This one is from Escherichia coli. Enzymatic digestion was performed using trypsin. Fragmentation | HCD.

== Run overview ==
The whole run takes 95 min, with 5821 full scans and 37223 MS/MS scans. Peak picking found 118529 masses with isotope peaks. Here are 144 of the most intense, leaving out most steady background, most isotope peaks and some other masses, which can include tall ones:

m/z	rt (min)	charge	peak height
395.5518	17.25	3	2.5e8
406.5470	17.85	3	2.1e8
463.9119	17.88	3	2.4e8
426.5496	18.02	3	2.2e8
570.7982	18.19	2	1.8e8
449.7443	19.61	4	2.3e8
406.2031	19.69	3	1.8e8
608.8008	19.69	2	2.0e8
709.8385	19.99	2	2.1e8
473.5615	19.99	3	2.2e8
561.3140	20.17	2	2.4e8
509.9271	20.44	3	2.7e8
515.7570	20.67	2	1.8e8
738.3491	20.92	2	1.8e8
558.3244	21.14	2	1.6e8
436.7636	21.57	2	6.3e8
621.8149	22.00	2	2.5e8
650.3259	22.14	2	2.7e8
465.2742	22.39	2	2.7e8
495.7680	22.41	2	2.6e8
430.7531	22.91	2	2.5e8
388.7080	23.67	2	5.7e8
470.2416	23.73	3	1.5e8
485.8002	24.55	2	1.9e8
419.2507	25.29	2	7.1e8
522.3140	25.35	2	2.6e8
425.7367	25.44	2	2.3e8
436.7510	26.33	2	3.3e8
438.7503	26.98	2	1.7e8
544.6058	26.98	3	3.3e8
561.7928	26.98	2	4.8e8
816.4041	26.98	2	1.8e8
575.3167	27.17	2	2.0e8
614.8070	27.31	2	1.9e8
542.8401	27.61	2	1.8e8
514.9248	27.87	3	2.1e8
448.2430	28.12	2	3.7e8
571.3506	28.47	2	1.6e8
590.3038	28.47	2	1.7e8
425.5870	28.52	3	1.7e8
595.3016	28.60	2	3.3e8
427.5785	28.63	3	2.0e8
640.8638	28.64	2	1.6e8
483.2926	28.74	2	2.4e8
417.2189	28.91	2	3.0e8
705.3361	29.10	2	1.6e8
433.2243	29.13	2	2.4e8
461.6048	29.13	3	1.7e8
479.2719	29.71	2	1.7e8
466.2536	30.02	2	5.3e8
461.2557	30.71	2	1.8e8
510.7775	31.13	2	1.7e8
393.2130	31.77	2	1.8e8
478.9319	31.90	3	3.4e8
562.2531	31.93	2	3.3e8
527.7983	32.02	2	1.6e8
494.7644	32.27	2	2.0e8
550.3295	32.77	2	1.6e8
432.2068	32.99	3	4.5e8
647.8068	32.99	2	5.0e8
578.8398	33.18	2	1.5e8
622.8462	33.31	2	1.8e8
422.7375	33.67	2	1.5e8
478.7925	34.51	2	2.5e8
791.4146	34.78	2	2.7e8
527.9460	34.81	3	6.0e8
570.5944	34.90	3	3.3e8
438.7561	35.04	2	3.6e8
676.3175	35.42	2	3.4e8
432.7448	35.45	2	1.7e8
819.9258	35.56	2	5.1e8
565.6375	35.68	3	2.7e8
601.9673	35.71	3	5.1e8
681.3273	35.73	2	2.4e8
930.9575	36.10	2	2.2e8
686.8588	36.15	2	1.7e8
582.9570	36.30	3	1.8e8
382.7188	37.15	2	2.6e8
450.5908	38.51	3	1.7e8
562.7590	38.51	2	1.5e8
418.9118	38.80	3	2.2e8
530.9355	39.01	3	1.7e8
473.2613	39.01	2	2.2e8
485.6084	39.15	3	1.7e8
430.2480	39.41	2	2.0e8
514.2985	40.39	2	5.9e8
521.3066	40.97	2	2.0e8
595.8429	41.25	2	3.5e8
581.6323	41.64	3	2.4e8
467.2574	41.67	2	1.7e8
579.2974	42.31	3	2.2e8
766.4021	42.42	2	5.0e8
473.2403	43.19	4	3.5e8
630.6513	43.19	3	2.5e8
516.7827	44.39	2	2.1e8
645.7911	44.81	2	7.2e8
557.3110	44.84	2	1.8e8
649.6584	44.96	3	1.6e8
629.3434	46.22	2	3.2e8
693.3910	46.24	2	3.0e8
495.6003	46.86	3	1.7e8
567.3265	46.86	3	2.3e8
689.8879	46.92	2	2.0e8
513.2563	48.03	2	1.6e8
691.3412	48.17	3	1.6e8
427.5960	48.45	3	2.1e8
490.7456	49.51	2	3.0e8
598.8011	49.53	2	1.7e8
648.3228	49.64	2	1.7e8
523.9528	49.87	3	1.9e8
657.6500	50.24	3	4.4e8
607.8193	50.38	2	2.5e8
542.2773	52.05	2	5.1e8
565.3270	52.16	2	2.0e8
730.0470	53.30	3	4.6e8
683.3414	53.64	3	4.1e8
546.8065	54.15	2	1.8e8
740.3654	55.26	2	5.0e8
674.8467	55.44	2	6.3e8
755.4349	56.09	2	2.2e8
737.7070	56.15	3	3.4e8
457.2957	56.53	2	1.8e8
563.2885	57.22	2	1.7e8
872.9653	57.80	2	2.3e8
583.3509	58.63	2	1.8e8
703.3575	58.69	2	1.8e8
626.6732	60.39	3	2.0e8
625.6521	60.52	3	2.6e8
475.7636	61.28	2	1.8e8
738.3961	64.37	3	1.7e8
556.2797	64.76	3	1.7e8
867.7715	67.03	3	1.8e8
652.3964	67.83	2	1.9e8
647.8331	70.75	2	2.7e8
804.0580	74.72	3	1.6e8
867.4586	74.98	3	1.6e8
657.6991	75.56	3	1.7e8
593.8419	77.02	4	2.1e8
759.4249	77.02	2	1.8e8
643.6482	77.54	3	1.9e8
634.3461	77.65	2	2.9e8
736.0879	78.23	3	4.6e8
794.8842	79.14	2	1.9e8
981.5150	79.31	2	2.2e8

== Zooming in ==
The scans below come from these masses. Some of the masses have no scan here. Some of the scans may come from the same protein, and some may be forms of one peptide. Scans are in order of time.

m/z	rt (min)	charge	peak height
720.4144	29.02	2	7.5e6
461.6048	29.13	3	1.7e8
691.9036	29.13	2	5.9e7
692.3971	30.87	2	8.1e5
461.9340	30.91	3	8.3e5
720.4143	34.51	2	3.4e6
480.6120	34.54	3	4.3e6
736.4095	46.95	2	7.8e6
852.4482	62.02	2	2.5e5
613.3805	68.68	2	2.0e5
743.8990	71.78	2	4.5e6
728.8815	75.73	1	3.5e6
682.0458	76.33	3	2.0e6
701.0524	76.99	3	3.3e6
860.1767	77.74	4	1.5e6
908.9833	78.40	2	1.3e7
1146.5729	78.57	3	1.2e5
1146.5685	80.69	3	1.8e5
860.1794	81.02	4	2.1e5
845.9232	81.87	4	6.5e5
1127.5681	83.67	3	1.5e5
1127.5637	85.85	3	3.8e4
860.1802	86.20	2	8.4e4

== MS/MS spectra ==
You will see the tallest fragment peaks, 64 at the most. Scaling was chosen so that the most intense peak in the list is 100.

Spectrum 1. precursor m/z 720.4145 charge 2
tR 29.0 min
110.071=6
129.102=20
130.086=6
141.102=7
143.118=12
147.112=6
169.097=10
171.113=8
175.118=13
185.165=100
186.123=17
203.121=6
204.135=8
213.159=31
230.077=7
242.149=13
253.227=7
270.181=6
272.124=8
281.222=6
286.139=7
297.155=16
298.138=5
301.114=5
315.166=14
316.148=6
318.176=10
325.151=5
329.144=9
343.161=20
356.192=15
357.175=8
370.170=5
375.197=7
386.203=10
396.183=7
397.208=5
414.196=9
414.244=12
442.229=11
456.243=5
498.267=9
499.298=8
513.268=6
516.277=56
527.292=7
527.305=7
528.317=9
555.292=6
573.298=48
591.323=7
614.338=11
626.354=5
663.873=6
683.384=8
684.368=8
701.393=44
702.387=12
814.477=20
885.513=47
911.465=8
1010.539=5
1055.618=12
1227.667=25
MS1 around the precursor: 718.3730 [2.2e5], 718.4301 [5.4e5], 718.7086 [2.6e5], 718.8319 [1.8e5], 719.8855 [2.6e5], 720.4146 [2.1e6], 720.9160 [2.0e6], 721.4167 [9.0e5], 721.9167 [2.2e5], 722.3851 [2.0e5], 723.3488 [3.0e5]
Marked peaks: 147.112 = y1 +K; 318.176 = y3 +GN; 516.277 = y5 +PT; 701.393 = y6 +K[Carbamidomethyl]; 814.477 = y7 +I; 885.513 = y8 +A; 1055.618 = y10 +GI; 528.317 = y10(2+); 1227.667 = y12 +GD; 614.338 = y12(2+); 663.873 = y13(2+) +V; 213.159 = b2 +IV; 270.181 = b3 +G; 442.229 = b5 +DG; 626.354 = b7 +IA; 129.102 = y1-18; 130.086 = y1-17; 498.267 = y5-18; 683.384 = y6-18; 684.368 = y6-17; 185.165 = a2; 143.118 = int GI-28; 171.113 = int GI; 230.077 = int GDG; 242.149 = int GIA; 272.124 = int VGD; 286.139 = int DGI; 329.144 = int VGDG; 343.161 = int GDGI; 357.175 = int DGIA; 370.170 = int PTGN
Proposed peptide: IVGDGIAIK[Carbamidomethyl]PTGNK
Match confidence: leaning
Source protein: PTS system glucose-specific EIIA component (crr, P69783), if the peptide is right

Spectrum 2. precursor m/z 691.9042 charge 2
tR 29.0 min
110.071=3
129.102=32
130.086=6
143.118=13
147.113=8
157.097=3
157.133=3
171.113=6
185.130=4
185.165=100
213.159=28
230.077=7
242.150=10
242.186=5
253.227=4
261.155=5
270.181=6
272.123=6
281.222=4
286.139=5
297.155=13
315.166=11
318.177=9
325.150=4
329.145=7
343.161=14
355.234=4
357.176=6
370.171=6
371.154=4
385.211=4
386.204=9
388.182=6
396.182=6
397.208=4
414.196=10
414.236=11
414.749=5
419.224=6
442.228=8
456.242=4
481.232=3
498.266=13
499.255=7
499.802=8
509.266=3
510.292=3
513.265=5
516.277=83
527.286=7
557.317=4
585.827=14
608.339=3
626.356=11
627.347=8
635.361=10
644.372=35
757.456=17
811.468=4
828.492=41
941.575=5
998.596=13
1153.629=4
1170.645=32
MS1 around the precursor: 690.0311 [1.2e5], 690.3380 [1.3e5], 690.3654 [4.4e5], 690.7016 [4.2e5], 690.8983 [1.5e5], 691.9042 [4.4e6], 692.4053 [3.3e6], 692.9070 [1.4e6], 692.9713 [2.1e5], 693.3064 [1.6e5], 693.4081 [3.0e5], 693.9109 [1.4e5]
Marked peaks: 147.113 = y1 +K; 261.155 = y2 +N; 318.177 = y3 +G; 419.224 = y4 +T; 516.277 = y5 +P; 644.372 = y6 +K; 757.456 = y7 +I; 828.492 = y8 +A; 414.749 = y8(2+); 941.575 = y9 +I; 998.596 = y10 +G; 499.802 = y10(2+); 557.317 = y11(2+) +D; 1170.645 = y12 +G; 585.827 = y12(2+); 635.361 = y13(2+) +V; 213.159 = b2 +IV; 270.181 = b3 +G; 385.211 = b4 +D; 442.228 = b5 +G; 129.102 = y1-18; 130.086 = y1-17; 498.266 = y5-18; 499.255 = y5-17; 627.347 = y6-17; 811.468 = y8-17; 1153.629 = y12-17; 608.339 = b7-18; 185.165 = a2; 242.186 = a3; 414.236 = a5; 143.118 = int GI-28; 157.097 = int VG; 171.113 = int GI; 230.077 = int GDG; 242.150 = int GIA; 272.123 = int VGD; 286.139 = int DGI; 329.145 = int VGDG; 343.161 = int GDGI; 355.234 = int GIAI; 357.176 = int DGIA; 370.171 = int PTGN
Proposed peptide: IVGDGIAIKPTGNK
Match confidence: confident
Source protein: PTS system glucose-specific EIIA component (crr, P69783)

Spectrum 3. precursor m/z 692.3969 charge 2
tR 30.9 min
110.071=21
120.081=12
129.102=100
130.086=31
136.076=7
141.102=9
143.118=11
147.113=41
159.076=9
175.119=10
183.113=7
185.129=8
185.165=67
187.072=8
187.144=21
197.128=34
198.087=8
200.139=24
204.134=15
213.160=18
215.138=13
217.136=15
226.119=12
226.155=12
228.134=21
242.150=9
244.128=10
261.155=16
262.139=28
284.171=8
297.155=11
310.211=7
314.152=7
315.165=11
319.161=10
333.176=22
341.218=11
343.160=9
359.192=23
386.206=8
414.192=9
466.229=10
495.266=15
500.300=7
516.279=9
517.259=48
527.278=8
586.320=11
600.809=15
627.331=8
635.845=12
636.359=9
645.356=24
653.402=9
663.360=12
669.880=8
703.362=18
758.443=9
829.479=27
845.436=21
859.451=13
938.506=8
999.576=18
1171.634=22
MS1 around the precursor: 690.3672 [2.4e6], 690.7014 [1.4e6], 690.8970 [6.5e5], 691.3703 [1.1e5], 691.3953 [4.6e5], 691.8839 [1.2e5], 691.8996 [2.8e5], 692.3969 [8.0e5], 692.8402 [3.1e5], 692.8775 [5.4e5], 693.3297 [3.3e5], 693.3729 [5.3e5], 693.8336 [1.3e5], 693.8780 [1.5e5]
Compared with scan 2, the neutral mass is about 0.99 Da heavier. Recurring here: that scan's b2 and y1. Moved by the same mass: that scan's y2 to 262.139, y3 to 319.161, y5 to 517.259, y6 to 645.356, y7 to 758.443.
Marked peaks: 147.113 = y1 +K; 262.139 = y2 +N[Deamidated]; 319.161 = y3 +G; 517.259 = y5 +PT; 645.356 = y6 +K; 758.443 = y7 +I; 829.479 = y8 +A; 999.576 = y10 +GI; 500.300 = y10(2+); 1171.634 = y12 +GD; 586.320 = y12(2+); 635.845 = y13(2+) +V; 213.160 = b2 +IV; 129.102 = y1-18; 130.086 = y1-17; 244.128 = y2-18; 627.331 = y13-17(2+); 185.165 = a2; 242.150 = int GIA; 343.160 = int GDGI
Proposed peptide: IVGDGIAIKPTGN[Deamidated]K
Match confidence: confident
Source protein: PTS system glucose-specific EIIA component (crr, P69783)

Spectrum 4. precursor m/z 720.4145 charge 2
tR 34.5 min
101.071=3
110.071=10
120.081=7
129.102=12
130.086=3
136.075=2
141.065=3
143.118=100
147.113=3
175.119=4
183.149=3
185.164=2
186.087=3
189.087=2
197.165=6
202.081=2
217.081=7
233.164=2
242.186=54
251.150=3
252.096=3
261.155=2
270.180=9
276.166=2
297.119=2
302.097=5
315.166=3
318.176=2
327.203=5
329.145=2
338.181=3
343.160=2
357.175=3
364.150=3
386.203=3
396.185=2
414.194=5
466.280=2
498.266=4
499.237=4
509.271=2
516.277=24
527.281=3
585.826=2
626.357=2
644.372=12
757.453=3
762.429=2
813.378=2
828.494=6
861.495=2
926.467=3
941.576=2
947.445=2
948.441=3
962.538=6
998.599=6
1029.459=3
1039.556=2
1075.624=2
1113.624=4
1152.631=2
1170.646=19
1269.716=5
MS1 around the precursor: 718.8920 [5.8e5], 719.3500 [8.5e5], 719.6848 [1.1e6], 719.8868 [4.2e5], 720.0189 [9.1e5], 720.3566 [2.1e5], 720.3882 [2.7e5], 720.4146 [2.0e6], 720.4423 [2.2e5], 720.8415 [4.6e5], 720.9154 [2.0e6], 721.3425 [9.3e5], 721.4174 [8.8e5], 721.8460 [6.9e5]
Compared with scan 2, this peptide measures about 57.02 Da heavier. The peaks in common include scan 2's y5, y6, y7, y8, y9, y10, y12 and y12(2+). Moved by the same mass: that scan's b2 to 270.180, b3 to 327.203.
Marked peaks: 147.113 = y1 +K; 261.155 = y2 +N; 318.176 = y3 +G; 516.277 = y5 +PT; 644.372 = y6 +K; 757.453 = y7 +I; 828.494 = y8 +A; 941.576 = y9 +I; 998.599 = y10 +G; 1113.624 = y11 +D; 1170.646 = y12 +G; 585.826 = y12(2+); 1269.716 = y13 +V; 270.180 = b2 +[Carbamidomethyl]-IV; 327.203 = b3 +G; 129.102 = y1-18; 130.086 = y1-17; 498.266 = y5-18; 626.357 = y6-18; 1152.631 = y12-18; 143.118 = a1; 242.186 = a2; 329.145 = int VGDG; 343.160 = int GDGI; 357.175 = int DGIA
Proposed peptide: [Carbamidomethyl]-IVGDGIAIKPTGNK
Match confidence: fairly confident
Source protein: PTS system glucose-specific EIIA component (crr, P69783)

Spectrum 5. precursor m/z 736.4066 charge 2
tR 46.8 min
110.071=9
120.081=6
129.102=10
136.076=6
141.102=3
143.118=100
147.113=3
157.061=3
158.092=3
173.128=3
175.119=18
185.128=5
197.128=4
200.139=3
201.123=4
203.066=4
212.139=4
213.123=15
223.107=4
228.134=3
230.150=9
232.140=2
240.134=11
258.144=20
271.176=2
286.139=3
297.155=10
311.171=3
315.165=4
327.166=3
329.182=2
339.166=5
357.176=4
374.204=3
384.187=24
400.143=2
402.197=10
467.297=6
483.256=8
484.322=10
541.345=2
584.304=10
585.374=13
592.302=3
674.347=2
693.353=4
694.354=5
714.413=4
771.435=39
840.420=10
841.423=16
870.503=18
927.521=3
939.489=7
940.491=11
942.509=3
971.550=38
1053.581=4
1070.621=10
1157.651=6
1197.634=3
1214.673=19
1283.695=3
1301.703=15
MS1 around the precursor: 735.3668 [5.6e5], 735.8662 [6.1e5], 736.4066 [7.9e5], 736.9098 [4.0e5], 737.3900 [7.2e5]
Marked peaks: 175.119 = y1 +R; 484.322 = y4 +PVI; 585.374 = y5 +T; 714.413 = y6 +E; 771.435 = y7 +G; 870.503 = y8 +V; 971.550 = y9 +T; 1070.621 = y10 +V; 1157.651 = y11 +S; 1214.673 = y12 +G; 1301.703 = y13 +S; 258.144 = b2 +[Carbamidomethyl]-LS; 315.165 = b3 +G; 402.197 = b4 +S; 158.092 = y1-17; 271.176 = y2-17; 467.297 = y4-17; 1283.695 = y13-18; 240.134 = b2-18; 297.155 = b3-18; 384.187 = b4-18; 483.256 = b5-18; 584.304 = b6-18; 143.118 = a1; 230.150 = a2; 374.204 = a4; 173.128 = int VT-28; 197.128 = int PV; 201.123 = int VT; 286.139 = int VGE
Proposed peptide: [Carbamidomethyl]-LSGSVTVGETPVIR
Match confidence: fairly confident
Source protein: PTS system glucose-specific EIIA component (crr, P69783)

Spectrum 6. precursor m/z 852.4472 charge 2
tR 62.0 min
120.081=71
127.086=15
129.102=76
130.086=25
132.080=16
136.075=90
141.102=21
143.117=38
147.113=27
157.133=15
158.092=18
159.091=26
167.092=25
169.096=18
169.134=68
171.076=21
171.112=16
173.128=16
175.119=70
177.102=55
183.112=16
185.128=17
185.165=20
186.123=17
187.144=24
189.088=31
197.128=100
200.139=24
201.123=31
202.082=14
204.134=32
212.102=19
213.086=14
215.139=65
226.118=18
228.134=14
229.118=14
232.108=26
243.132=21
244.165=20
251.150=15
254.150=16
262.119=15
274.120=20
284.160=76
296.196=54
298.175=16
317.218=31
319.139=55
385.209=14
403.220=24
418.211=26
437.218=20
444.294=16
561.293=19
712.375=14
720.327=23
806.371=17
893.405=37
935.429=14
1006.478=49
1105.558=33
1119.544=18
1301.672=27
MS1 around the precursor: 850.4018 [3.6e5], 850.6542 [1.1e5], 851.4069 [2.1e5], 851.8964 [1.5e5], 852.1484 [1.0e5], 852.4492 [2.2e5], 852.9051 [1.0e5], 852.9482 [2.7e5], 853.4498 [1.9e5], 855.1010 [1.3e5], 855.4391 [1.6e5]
Marked peaks: 147.113 = y1 +K; 561.293 = y4 +D[Carbamidomethyl]EI; 806.371 = y6 +NM; 893.405 = y7 +S; 1006.478 = y8 +I; 1105.558 = y9 +V; 1301.672 = y11 +PV; 189.088 = b2 +ST; 403.220 = b4 +LT; 129.102 = y1-18; 130.086 = y1-17; 171.076 = b2-18; 284.160 = b3-18; 385.209 = b4-18; 296.196 = int PVV; 298.175 = int TPV
Proposed peptide: STLTPVVISNMD[Carbamidomethyl]EIK
Match confidence: doubtful
Not ruled out: STLTPVVISNMDE[Carbamidomethyl]IK (doubtful); STLTPVVISNMDEIK[Carbamidomethyl] (doubtful)
Source protein: PTS system glucose-specific EIIA component (crr, P69783), if the peptide is right

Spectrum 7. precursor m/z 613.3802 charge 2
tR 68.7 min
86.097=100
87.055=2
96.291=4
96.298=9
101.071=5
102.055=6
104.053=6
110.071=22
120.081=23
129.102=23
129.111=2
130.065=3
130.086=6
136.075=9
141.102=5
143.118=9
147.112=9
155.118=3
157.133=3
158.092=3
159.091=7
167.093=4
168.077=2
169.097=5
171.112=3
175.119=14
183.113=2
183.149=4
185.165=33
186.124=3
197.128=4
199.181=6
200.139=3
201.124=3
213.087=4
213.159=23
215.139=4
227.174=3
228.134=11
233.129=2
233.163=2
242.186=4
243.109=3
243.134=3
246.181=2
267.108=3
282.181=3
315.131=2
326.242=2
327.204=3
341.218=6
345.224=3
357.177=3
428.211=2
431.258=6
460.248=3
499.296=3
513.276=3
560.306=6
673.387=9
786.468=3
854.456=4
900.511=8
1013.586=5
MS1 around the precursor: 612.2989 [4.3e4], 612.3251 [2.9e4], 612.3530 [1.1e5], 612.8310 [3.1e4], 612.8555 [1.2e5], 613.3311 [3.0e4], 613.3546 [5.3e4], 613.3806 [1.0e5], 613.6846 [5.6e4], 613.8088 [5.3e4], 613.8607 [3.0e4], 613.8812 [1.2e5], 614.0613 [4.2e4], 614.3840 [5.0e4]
Marked peaks: 147.112 = y1 +K; 246.181 = y2 +V; 431.258 = y4 +NA; 560.306 = y5 +E; 673.387 = y6 +L; 786.468 = y7 +L; 900.511 = y8 +N; 1013.586 = y9 +I; 213.159 = b2 +VL; 326.242 = b3 +I; 129.102 = y1-18; 130.086 = y1-17; 185.165 = a2; 143.118 = int AV-28; 171.112 = int AV; 199.181 = int LI-28; 200.139 = int IN-28; 215.139 = int LE-28; 227.174 = int LI; 228.134 = int IN; 243.134 = int LE; 315.131 = int ENA; 341.218 = int LIN; 357.177 = int LEN; 428.211 = int LENA; 86.097 = imm. L/I; 87.055 = imm. N; 102.055 = imm. E
Proposed peptide: VLINLLENAVK
Match confidence: confident
Source protein: Sensor protein KdpD (kdpD, P21865)

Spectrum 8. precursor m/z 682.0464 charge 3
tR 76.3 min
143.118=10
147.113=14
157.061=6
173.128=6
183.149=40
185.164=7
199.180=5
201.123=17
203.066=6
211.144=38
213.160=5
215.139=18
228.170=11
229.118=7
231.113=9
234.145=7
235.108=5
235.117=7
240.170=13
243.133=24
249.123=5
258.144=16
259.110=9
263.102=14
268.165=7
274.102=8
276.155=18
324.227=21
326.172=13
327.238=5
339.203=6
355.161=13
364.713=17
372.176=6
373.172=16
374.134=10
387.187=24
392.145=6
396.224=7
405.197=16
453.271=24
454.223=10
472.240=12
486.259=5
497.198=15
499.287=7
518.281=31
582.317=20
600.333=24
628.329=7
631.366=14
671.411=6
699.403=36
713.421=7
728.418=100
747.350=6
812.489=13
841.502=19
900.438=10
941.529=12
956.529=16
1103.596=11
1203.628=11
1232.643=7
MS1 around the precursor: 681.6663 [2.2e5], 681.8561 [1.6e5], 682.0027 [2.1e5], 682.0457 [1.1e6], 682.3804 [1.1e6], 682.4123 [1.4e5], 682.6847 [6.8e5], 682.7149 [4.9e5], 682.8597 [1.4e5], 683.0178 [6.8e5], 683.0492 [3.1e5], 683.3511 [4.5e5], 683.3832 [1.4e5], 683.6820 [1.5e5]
Marked peaks: 147.113 = y1 +K; 276.155 = y2 +E; 405.197 = y3 +E; 518.281 = y4 +L; 631.366 = y5 +L; 728.418 = y6 +P; 364.713 = y6(2+); 841.502 = y7 +L; 956.529 = y8 +D; 1103.596 = y9 +F; 1232.643 = y10 +E; 228.170 = b2 +VK; 327.238 = b3 +V; 499.287 = b5 +GD; 600.333 = b6 +T; 699.403 = b7 +V; 812.489 = b8 +I; 941.529 = b9 +E; 1203.628 = b11 +FD; 258.144 = y2-18; 387.187 = y3-18; 211.144 = b2-17; 671.411 = a7; 173.128 = int TV-28; 185.164 = int VI-28; 201.123 = int TV; 213.160 = int VI; 215.139 = int IE-28; 229.118 = int DL; 235.108 = int FD-28; 243.133 = int IE; 263.102 = int FD; 274.102 = int GDT; 324.227 = int LPL; 326.172 = int DLP; 372.176 = int LEE; 373.172 = int VGDT; 374.134 = int EFD-18; 392.145 = int EFD; 453.271 = int PLLE; 582.317 = int PLLEE
Proposed peptide: VKVGDTVIEFDLPLLEEK
Match confidence: confident
Source protein: PTS system glucose-specific EIIA component (crr, P69783)

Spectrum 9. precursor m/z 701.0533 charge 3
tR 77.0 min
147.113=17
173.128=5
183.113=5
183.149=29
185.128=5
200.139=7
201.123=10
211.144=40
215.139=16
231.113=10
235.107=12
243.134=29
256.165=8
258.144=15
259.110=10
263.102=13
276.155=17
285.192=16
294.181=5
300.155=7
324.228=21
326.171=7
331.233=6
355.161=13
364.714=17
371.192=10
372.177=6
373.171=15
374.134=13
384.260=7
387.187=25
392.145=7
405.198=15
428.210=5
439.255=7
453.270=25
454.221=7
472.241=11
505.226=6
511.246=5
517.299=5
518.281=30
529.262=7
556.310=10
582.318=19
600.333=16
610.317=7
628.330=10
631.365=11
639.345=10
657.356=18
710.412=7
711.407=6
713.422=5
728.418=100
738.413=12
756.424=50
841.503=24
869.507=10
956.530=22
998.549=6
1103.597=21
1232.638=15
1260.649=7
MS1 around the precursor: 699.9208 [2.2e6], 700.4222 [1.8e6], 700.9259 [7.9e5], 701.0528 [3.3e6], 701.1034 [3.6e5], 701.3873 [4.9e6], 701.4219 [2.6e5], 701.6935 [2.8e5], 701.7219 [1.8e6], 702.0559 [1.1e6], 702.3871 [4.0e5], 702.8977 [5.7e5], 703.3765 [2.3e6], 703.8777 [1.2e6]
Compared with scan 8, the neutral mass is about 57.02 Da heavier. Shared peaks include that scan's y4, y5, y6, y6(2+), y7, y8, y9 and y10. Shifted by that mass: that scan's b2 to 285.192, b3 to 384.260, b5 to 556.310, b6 to 657.356, b7 to 756.424.
Marked peaks: 147.113 = y1 +K; 276.155 = y2 +E; 405.198 = y3 +E; 518.281 = y4 +L; 631.365 = y5 +L; 728.418 = y6 +P; 364.714 = y6(2+); 841.503 = y7 +L; 956.530 = y8 +D; 1103.597 = y9 +F; 1232.638 = y10 +E; 285.192 = b2 +[Carbamidomethyl]-VK; 384.260 = b3 +V; 556.310 = b5 +GD; 657.356 = b6 +T; 756.424 = b7 +V; 869.507 = b8 +I; 998.549 = b9 +E; 1260.649 = b11 +FD; 258.144 = y2-18; 387.187 = y3-18; 710.412 = y6-18; 639.345 = b6-18; 738.413 = b7-18; 173.128 = int TV-28; 183.113 = int TV-18; 183.149 = int LP-28; 201.123 = int TV; 211.144 = int LP; 215.139 = int IE-28; 235.107 = int FD-28; 243.134 = int IE; 263.102 = int FD; 324.228 = int LPL; 326.171 = int DLP; 372.177 = int LEE; 373.171 = int VGDT; 374.134 = int EFD-18; 392.145 = int EFD; 439.255 = int DLPL; 453.270 = int PLLE; 505.226 = int IEFD
Proposed peptide: [Carbamidomethyl]-VKVGDTVIEFDLPLLEEK
Match confidence: leaning
Source protein: PTS system glucose-specific EIIA component (crr, P69783), if the peptide is right

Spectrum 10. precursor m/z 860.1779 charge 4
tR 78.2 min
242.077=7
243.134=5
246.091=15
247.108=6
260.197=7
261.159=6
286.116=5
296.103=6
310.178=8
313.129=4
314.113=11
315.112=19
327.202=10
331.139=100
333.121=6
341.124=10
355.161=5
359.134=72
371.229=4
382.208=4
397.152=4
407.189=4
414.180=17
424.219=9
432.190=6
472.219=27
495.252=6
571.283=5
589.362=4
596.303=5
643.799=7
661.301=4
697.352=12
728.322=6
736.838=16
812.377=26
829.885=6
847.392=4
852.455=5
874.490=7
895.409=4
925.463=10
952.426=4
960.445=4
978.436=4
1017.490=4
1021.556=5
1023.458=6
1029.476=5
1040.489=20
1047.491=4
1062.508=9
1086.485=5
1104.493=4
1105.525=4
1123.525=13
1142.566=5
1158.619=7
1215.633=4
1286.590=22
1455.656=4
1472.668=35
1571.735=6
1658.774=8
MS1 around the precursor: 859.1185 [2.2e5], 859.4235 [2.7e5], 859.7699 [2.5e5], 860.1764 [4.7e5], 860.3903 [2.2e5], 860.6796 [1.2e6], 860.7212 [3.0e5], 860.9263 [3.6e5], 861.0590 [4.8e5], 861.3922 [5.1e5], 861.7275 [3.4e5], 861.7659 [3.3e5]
Marked peaks: no assignments
Proposed peptide: none found

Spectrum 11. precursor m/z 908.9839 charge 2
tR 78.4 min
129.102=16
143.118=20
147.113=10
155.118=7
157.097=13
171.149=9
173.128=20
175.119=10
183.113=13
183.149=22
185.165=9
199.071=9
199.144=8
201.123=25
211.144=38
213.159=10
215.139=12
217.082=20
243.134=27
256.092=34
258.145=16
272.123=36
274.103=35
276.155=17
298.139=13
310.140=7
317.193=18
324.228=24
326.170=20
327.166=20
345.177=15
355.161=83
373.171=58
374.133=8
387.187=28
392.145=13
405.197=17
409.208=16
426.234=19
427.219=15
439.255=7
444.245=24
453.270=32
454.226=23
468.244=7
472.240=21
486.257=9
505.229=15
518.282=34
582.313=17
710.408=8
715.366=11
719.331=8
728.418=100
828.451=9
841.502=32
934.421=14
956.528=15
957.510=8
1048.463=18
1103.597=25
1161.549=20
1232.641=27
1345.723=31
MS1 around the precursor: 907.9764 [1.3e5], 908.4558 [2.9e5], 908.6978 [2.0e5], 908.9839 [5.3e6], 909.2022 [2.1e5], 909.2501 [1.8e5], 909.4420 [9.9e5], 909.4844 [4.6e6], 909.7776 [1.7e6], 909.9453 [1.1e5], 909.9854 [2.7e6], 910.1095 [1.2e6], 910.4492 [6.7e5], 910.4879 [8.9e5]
Compared with scan 8, this peptide measures about 227.16 Da lighter. Recurring here: that scan's y2, y3, y4, y6, y7, y8, y9 and y10. Shifted by that mass: that scan's b5 to 272.123 (b3 here), b6 to 373.171 (b4 here), b7 to 472.240 (b5 here).
Marked peaks: 147.113 = y1 +K; 276.155 = y2 +E; 405.197 = y3 +E; 518.282 = y4 +L; 728.418 = y6 +PL; 841.502 = y7 +L; 956.528 = y8 +D; 1103.597 = y9 +F; 1232.641 = y10 +E; 1345.723 = y11 +I; 157.097 = b2 +VG; 272.123 = b3 +D; 373.171 = b4 +T; 472.240 = b5 +V; 258.145 = y2-18; 387.187 = y3-18; 710.408 = y6-18; 355.161 = b4-18; 454.226 = b5-18; 129.102 = a2; 345.177 = a4; 444.245 = a5; 173.128 = int TV-28; 183.113 = int TV-18; 183.149 = int LP-28; 185.165 = int VI-28; 199.071 = int DT-18; 201.123 = int TV; 211.144 = int LP; 213.159 = int VI; 215.139 = int IE-28; 217.082 = int DT; 243.134 = int IE; 256.092 = int GDT-18; 274.103 = int GDT; 324.228 = int LPL; 326.170 = int DLP; 374.133 = int EFD-18; 392.145 = int EFD; 439.255 = int DLPL; 453.270 = int PLLE; 505.229 = int IEFD; 582.313 = int PLLEE
Proposed peptide: VGDTVIEFDLPLLEEK
Match confidence: confident
Source protein: PTS system glucose-specific EIIA component (crr, P69783)

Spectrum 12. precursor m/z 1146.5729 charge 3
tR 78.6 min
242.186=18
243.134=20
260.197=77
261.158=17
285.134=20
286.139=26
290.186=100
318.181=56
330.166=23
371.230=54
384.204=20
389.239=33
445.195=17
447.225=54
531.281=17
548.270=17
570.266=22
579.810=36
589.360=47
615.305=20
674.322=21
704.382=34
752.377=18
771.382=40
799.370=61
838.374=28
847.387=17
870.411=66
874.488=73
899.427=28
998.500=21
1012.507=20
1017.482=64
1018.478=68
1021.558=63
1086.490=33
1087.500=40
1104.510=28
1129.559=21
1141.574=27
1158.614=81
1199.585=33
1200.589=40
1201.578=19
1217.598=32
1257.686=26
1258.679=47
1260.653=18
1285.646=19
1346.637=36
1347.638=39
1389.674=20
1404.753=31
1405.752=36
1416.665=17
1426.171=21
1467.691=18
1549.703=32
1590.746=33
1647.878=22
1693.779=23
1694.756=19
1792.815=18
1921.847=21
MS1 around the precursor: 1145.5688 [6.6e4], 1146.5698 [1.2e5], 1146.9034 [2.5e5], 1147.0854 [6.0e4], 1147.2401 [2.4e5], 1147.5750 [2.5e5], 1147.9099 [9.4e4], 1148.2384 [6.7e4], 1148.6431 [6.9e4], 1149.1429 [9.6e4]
Marked peaks: 260.197 = y2 +LK; 389.239 = y3 +E; 589.360 = y5 +TV; 704.382 = y6 +D; 874.488 = y8 +GI; 1021.558 = y9 +F; 1158.614 = y10 +H; 579.810 = y10(2+); 1257.686 = y11 +V; 1404.753 = y12 +F; 318.181 = b2 +[Carbamidomethyl]-IF; 447.225 = b3 +E; 548.270 = b4 +T; 799.370 = b6 +NH; 870.411 = b7 +A; 1017.482 = b8 +F; 1104.510 = b9 +S; 1217.598 = b10 +I; 1346.637 = b11 +E; 242.186 = y2-18; 371.230 = y3-18; 1199.585 = b10-18; 838.374 = b15-17(2+); 290.186 = a2; 771.382 = a6; 243.134 = int IE; 261.158 = int LF; 285.134 = int HF; 286.139 = int GVE; 330.166 = int SIE; 384.204 = int FVH; 445.195 = int IESD; 1018.478 = b8 isotope; 1200.589 = b10-18 isotope; 1347.638 = b11 isotope; 1405.752 = y12 isotope
Proposed peptide: [Carbamidomethyl]-IFETNHAFSIESDSGVELFVHFGIDTVELK
Match confidence: leaning
Source protein: PTS system glucose-specific EIIA component (crr, P69783), if the peptide is right

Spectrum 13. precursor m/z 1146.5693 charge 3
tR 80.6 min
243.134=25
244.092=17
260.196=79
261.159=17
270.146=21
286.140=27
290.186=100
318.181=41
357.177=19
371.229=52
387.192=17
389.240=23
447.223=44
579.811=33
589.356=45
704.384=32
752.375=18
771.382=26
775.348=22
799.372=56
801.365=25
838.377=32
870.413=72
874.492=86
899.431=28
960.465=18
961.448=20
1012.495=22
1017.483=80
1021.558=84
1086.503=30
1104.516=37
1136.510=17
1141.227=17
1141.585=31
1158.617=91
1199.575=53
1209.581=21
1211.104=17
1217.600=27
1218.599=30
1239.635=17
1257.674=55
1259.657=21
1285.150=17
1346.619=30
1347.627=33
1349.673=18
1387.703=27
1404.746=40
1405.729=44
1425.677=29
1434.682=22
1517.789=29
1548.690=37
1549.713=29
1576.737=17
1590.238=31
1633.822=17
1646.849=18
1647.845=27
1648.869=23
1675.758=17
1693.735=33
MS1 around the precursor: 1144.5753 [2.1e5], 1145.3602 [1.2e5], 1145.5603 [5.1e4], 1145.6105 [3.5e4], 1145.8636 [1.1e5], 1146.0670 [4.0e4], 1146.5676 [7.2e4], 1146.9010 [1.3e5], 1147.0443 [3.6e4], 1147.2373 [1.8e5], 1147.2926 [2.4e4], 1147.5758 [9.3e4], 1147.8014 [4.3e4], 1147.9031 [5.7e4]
Marked peaks: 260.196 = y2 +LK; 389.240 = y3 +E; 589.356 = y5 +TV; 704.384 = y6 +D; 874.492 = y8 +GI; 1021.558 = y9 +F; 1158.617 = y10 +H; 579.811 = y10(2+); 1257.674 = y11 +V; 1404.746 = y12 +F; 1211.104 = y22(2+); 318.181 = b2 +[Carbamidomethyl]-IF; 447.223 = b3 +E; 799.372 = b6 +TNH; 870.413 = b7 +A; 1017.483 = b8 +F; 1104.516 = b9 +S; 1217.600 = b10 +I; 1346.619 = b11 +E; 1548.690 = b13 +SD; 371.229 = y3-18; 1141.585 = y10-17; 1387.703 = y12-17; 1086.503 = b9-18; 1199.575 = b10-18; 838.377 = b15-17(2+); 290.186 = a2; 771.382 = a6; 243.134 = int IE; 261.159 = int LF; 286.140 = int GVE; 1218.599 = b10 isotope; 1347.627 = b11 isotope
Proposed peptide: [Carbamidomethyl]-IFETNHAFSIESDSGVELFVHFGIDTVELK
Match confidence: leaning
Source protein: PTS system glucose-specific EIIA component (crr, P69783), if the peptide is right

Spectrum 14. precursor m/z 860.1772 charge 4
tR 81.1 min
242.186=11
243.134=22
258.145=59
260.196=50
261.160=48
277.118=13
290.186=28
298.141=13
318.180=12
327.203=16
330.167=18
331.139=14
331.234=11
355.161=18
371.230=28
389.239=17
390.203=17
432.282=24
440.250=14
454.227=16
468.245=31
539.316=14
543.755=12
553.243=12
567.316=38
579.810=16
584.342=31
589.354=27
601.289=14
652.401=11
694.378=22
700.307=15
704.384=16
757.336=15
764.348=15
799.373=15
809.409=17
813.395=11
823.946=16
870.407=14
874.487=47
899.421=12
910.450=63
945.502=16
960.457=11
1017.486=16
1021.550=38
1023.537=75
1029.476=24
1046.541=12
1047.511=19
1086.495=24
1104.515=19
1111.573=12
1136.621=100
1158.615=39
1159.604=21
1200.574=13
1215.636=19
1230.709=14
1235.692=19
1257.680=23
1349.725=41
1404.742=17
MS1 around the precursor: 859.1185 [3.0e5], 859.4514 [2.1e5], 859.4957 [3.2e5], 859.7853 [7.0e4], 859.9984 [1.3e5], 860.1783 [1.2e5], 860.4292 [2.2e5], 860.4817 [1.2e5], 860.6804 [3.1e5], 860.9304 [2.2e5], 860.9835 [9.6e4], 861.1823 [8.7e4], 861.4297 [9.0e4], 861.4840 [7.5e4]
Marked peaks: 260.196 = y2 +LK; 389.239 = y3 +E; 589.354 = y5 +TV; 704.384 = y6 +D; 874.487 = y8 +GI; 1021.550 = y9 +F; 1158.615 = y10 +H; 579.810 = y10(2+); 1257.680 = y11 +V; 1404.742 = y12 +F; 823.946 = y14(2+) +EL; 945.502 = y17(2+) +SGV; 1046.541 = y19(2+) +SD; 261.160 = b2 +IF; 390.203 = b3 +E; 799.373 = b6 +TNH[Carbamidomethyl]; 870.407 = b7 +A; 1017.486 = b8 +F; 1104.515 = b9 +S; 242.186 = y2-18; 371.230 = y3-18; 1086.495 = b9-18; 543.755 = b9-18(2+); 1200.574 = b10-17; 318.180 = int FGI; 330.167 = int SIE
Proposed peptide: IFETNH[Carbamidomethyl]AFSIESDSGVELFVHFGIDTVELK
Match confidence: leaning
Not ruled out: [Carbamidomethyl]-IFETNHAFSIESDSGVELFVHFGIDTVELK (doubtful)
Source protein: PTS system glucose-specific EIIA component (crr, P69783), if the peptide is right

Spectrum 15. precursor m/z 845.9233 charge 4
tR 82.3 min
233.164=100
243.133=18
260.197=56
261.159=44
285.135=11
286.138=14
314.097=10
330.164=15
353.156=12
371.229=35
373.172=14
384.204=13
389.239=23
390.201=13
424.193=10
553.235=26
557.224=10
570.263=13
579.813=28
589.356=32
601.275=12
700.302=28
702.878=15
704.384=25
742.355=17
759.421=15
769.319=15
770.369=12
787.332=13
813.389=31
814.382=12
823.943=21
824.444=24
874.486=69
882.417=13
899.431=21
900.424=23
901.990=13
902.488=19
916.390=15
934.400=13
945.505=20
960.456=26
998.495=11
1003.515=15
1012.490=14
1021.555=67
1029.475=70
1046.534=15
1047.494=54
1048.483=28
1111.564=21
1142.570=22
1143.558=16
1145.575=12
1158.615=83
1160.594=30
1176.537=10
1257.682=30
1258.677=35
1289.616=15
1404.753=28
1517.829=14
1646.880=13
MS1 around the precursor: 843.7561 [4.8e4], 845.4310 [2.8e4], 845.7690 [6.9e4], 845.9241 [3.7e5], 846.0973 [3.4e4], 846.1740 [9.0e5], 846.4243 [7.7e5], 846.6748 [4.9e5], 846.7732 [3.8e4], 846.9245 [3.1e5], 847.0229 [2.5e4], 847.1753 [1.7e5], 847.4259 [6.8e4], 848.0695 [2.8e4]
Marked peaks: 260.197 = y2 +LK; 389.239 = y3 +E; 589.356 = y5 +TV; 704.384 = y6 +D; 874.486 = y8 +GI; 1021.555 = y9 +F; 1158.615 = y10 +H; 579.813 = y10(2+); 1257.682 = y11 +V; 1404.753 = y12 +F; 702.878 = y12(2+); 1517.829 = y13 +L; 759.421 = y13(2+); 1646.880 = y14 +E; 823.943 = y14(2+); 901.990 = y16(2+) +GV; 945.505 = y17(2+) +S; 1046.534 = y19(2+) +SD; 261.159 = b2 +IF; 390.201 = b3 +E; 742.355 = b6 +TNH; 813.389 = b7 +A; 960.456 = b8 +F; 1047.494 = b9 +S; 1289.616 = b11 +IE; 371.229 = y3-18; 1029.475 = b9-18; 1142.570 = b10-18; 233.164 = a2; 243.133 = int IE; 285.135 = int HF; 286.138 = int GVE; 330.164 = int SIE; 353.156 = int TNH; 373.172 = int SGVE; 384.204 = int FVH; 424.193 = int TNHA; 824.444 = y14(2+) isotope; 902.488 = y16(2+) isotope; 1258.677 = y11 isotope
Proposed peptide: IFETNHAFSIESDSGVELFVHFGIDTVELK
Match confidence: confident
Source protein: PTS system glucose-specific EIIA component (crr, P69783)

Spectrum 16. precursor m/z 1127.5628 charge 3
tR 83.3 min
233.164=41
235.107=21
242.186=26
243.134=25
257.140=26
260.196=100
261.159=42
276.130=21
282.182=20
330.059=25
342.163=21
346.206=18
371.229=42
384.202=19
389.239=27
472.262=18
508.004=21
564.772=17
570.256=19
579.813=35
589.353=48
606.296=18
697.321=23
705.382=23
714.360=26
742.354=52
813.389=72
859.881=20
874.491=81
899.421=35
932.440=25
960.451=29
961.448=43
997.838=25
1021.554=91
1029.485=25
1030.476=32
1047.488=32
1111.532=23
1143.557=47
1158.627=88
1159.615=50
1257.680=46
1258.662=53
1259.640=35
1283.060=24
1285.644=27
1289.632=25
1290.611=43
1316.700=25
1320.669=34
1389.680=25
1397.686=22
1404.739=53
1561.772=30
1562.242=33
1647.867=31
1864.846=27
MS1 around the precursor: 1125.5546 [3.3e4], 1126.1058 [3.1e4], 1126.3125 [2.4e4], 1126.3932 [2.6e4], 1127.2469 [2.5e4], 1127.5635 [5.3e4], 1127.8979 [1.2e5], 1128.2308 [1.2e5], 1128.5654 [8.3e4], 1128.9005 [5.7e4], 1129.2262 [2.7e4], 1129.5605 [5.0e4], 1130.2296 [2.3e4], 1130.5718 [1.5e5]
The same neutral mass as scan 15, in a different charge state. Recurring here: that scan's y3, y5, y8, y9, y10, y10(2+), y11 and y12.
Marked peaks: 260.196 = y2 +LK; 389.239 = y3 +E; 589.353 = y5 +TV; 874.491 = y8 +GID; 1021.554 = y9 +F; 1158.627 = y10 +H; 579.813 = y10(2+); 1257.680 = y11 +V; 1404.739 = y12 +F; 261.159 = b2 +IF; 742.354 = b6; 813.389 = b7 +A; 960.451 = b8 +F; 1047.488 = b9 +S; 1289.632 = b11 +IE; 932.440 = b17(2+); 242.186 = y2-18; 371.229 = y3-18; 1029.485 = b9-18; 1030.476 = b9-17; 1143.557 = b10-17; 233.164 = a2; 714.360 = a6; 235.107 = int FS; 243.134 = int IE; 384.202 = int FVH
Proposed peptide: IFETNHAFSIESDSGVELFVHFGIDTVELK
Match confidence: confident
Source protein: PTS system glucose-specific EIIA component (crr, P69783)

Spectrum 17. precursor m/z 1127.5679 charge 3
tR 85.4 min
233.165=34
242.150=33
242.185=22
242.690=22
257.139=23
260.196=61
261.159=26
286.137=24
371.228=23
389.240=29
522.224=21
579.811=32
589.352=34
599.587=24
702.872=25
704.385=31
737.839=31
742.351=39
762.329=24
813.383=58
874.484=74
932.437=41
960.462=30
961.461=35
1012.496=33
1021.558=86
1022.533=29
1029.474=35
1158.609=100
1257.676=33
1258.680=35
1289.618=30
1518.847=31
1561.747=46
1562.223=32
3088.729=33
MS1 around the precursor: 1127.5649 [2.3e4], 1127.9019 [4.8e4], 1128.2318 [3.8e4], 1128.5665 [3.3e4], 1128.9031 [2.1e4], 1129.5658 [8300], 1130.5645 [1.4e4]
The same precursor as scan 16, but 2 min later. Shared peaks include that scan's y2, y3, y5, y8, y9, y10, y10(2+) and y11.
Marked peaks: 260.196 = y2 +LK; 389.240 = y3 +E; 589.352 = y5 +TV; 704.385 = y6 +D; 874.484 = y8 +GI; 1021.558 = y9 +F; 1158.609 = y10 +H; 579.811 = y10(2+); 1257.676 = y11 +V; 702.872 = y12(2+) +F; 261.159 = b2 +IF; 742.351 = b6; 813.383 = b7 +A; 960.462 = b8 +F; 1289.618 = b11 +SIE; 932.437 = b17(2+); 242.185 = y2-18; 371.228 = y3-18; 1029.474 = b9-18; 737.839 = b13-17(2+); 233.165 = a2; 961.461 = b8 isotope; 1258.680 = y11 isotope
Proposed peptide: IFETNHAFSIESDSGVELFVHFGIDTVELK
Match confidence: fairly confident
Source protein: PTS system glucose-specific EIIA component (crr, P69783)

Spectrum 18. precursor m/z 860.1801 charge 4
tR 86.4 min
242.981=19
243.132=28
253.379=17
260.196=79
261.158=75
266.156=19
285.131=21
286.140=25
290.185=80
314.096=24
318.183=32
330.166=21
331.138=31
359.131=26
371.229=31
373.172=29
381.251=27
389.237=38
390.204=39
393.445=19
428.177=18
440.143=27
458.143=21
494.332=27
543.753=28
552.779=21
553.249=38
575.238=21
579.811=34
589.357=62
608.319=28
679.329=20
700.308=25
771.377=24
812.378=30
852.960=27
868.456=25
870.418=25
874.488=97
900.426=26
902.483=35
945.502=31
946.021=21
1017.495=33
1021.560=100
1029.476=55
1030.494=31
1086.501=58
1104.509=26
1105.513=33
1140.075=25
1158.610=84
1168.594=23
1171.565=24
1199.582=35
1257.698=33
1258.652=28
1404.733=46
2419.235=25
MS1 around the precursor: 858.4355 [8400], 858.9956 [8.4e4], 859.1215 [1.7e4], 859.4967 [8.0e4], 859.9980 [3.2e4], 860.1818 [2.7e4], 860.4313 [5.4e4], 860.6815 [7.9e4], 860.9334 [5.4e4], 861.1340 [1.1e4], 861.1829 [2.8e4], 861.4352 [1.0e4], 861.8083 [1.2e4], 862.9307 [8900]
Marked peaks: 260.196 = y2 +LK; 389.237 = y3 +E; 589.357 = y5 +TV; 874.488 = y8 +GID; 1021.560 = y9 +F; 1158.610 = y10 +H; 579.811 = y10(2+); 1257.698 = y11 +V; 1404.733 = y12 +F; 945.502 = y17(2+); 261.158 = b2 +IF; 390.204 = b3 +E; 870.418 = b7; 1017.495 = b8 +F; 1104.509 = b9 +S; 371.229 = y3-18; 1086.501 = b9-18; 543.753 = b9-18(2+); 1199.582 = b10-18; 243.132 = int IE; 286.140 = int GVE; 318.183 = int FGI; 330.166 = int SIE; 373.172 = int SGVE; 1105.513 = b9 isotope
Proposed peptide: IFETNH[Carbamidomethyl]AFSIESDSGVELFVHFGIDTVELK
Match confidence: doubtful
Source protein: PTS system glucose-specific EIIA component (crr, P69783), if the peptide is right

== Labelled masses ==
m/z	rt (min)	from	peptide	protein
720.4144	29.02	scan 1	IVGDGIAIK[Carbamidomethyl]PTGNK (uncertain)	crr, if the peptide is right
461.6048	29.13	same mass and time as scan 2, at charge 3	IVGDGIAIKPTGNK	crr
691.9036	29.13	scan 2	IVGDGIAIKPTGNK	crr
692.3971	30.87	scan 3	IVGDGIAIKPTGN[Deamidated]K	crr
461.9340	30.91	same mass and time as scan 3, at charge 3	IVGDGIAIKPTGN[Deamidated]K	crr
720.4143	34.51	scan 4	[Carbamidomethyl]-IVGDGIAIKPTGNK	crr
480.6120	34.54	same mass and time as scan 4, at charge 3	[Carbamidomethyl]-IVGDGIAIKPTGNK	crr
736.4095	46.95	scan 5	[Carbamidomethyl]-LSGSVTVGETPVIR	crr
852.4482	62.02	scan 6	STLTPVVISNMD[Carbamidomethyl]EIK (only a guess)	crr, if the peptide is right
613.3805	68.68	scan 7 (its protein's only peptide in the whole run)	VLINLLENAVK	kdpD (rests on one peptide)
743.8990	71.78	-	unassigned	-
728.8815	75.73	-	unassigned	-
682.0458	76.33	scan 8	VKVGDTVIEFDLPLLEEK	crr
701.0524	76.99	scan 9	[Carbamidomethyl]-VKVGDTVIEFDLPLLEEK (uncertain)	crr, if the peptide is right
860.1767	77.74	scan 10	unassigned	-
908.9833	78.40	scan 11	VGDTVIEFDLPLLEEK	crr
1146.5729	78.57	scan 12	[Carbamidomethyl]-IFETNHAFSIESDSGVELFVHFGIDTVELK (uncertain)	crr, if the peptide is right
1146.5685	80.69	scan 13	[Carbamidomethyl]-IFETNHAFSIESDSGVELFVHFGIDTVELK (uncertain)	crr, if the peptide is right
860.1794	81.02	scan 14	IFETNH[Carbamidomethyl]AFSIESDSGVELFVHFGIDTVELK (uncertain)	crr, if the peptide is right
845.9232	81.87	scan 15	IFETNHAFSIESDSGVELFVHFGIDTVELK	crr
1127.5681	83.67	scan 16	IFETNHAFSIESDSGVELFVHFGIDTVELK	crr
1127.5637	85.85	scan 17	IFETNHAFSIESDSGVELFVHFGIDTVELK	crr
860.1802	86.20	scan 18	IFETNH[Carbamidomethyl]AFSIESDSGVELFVHFGIDTVELK (only a guess)	crr, if the peptide is right

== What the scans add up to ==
- Scans 2, 3, 4, 5, 8, 11, 15, 16 and 17: 5 peptides of PTS system glucose-specific EIIA component (crr, P69783). These scans cover residues 46-59, 71-100, 114-131 and 153-166 of its 169 residues. Scans 1, 6, 9, 12, 13, 14 and 18 may belong here too.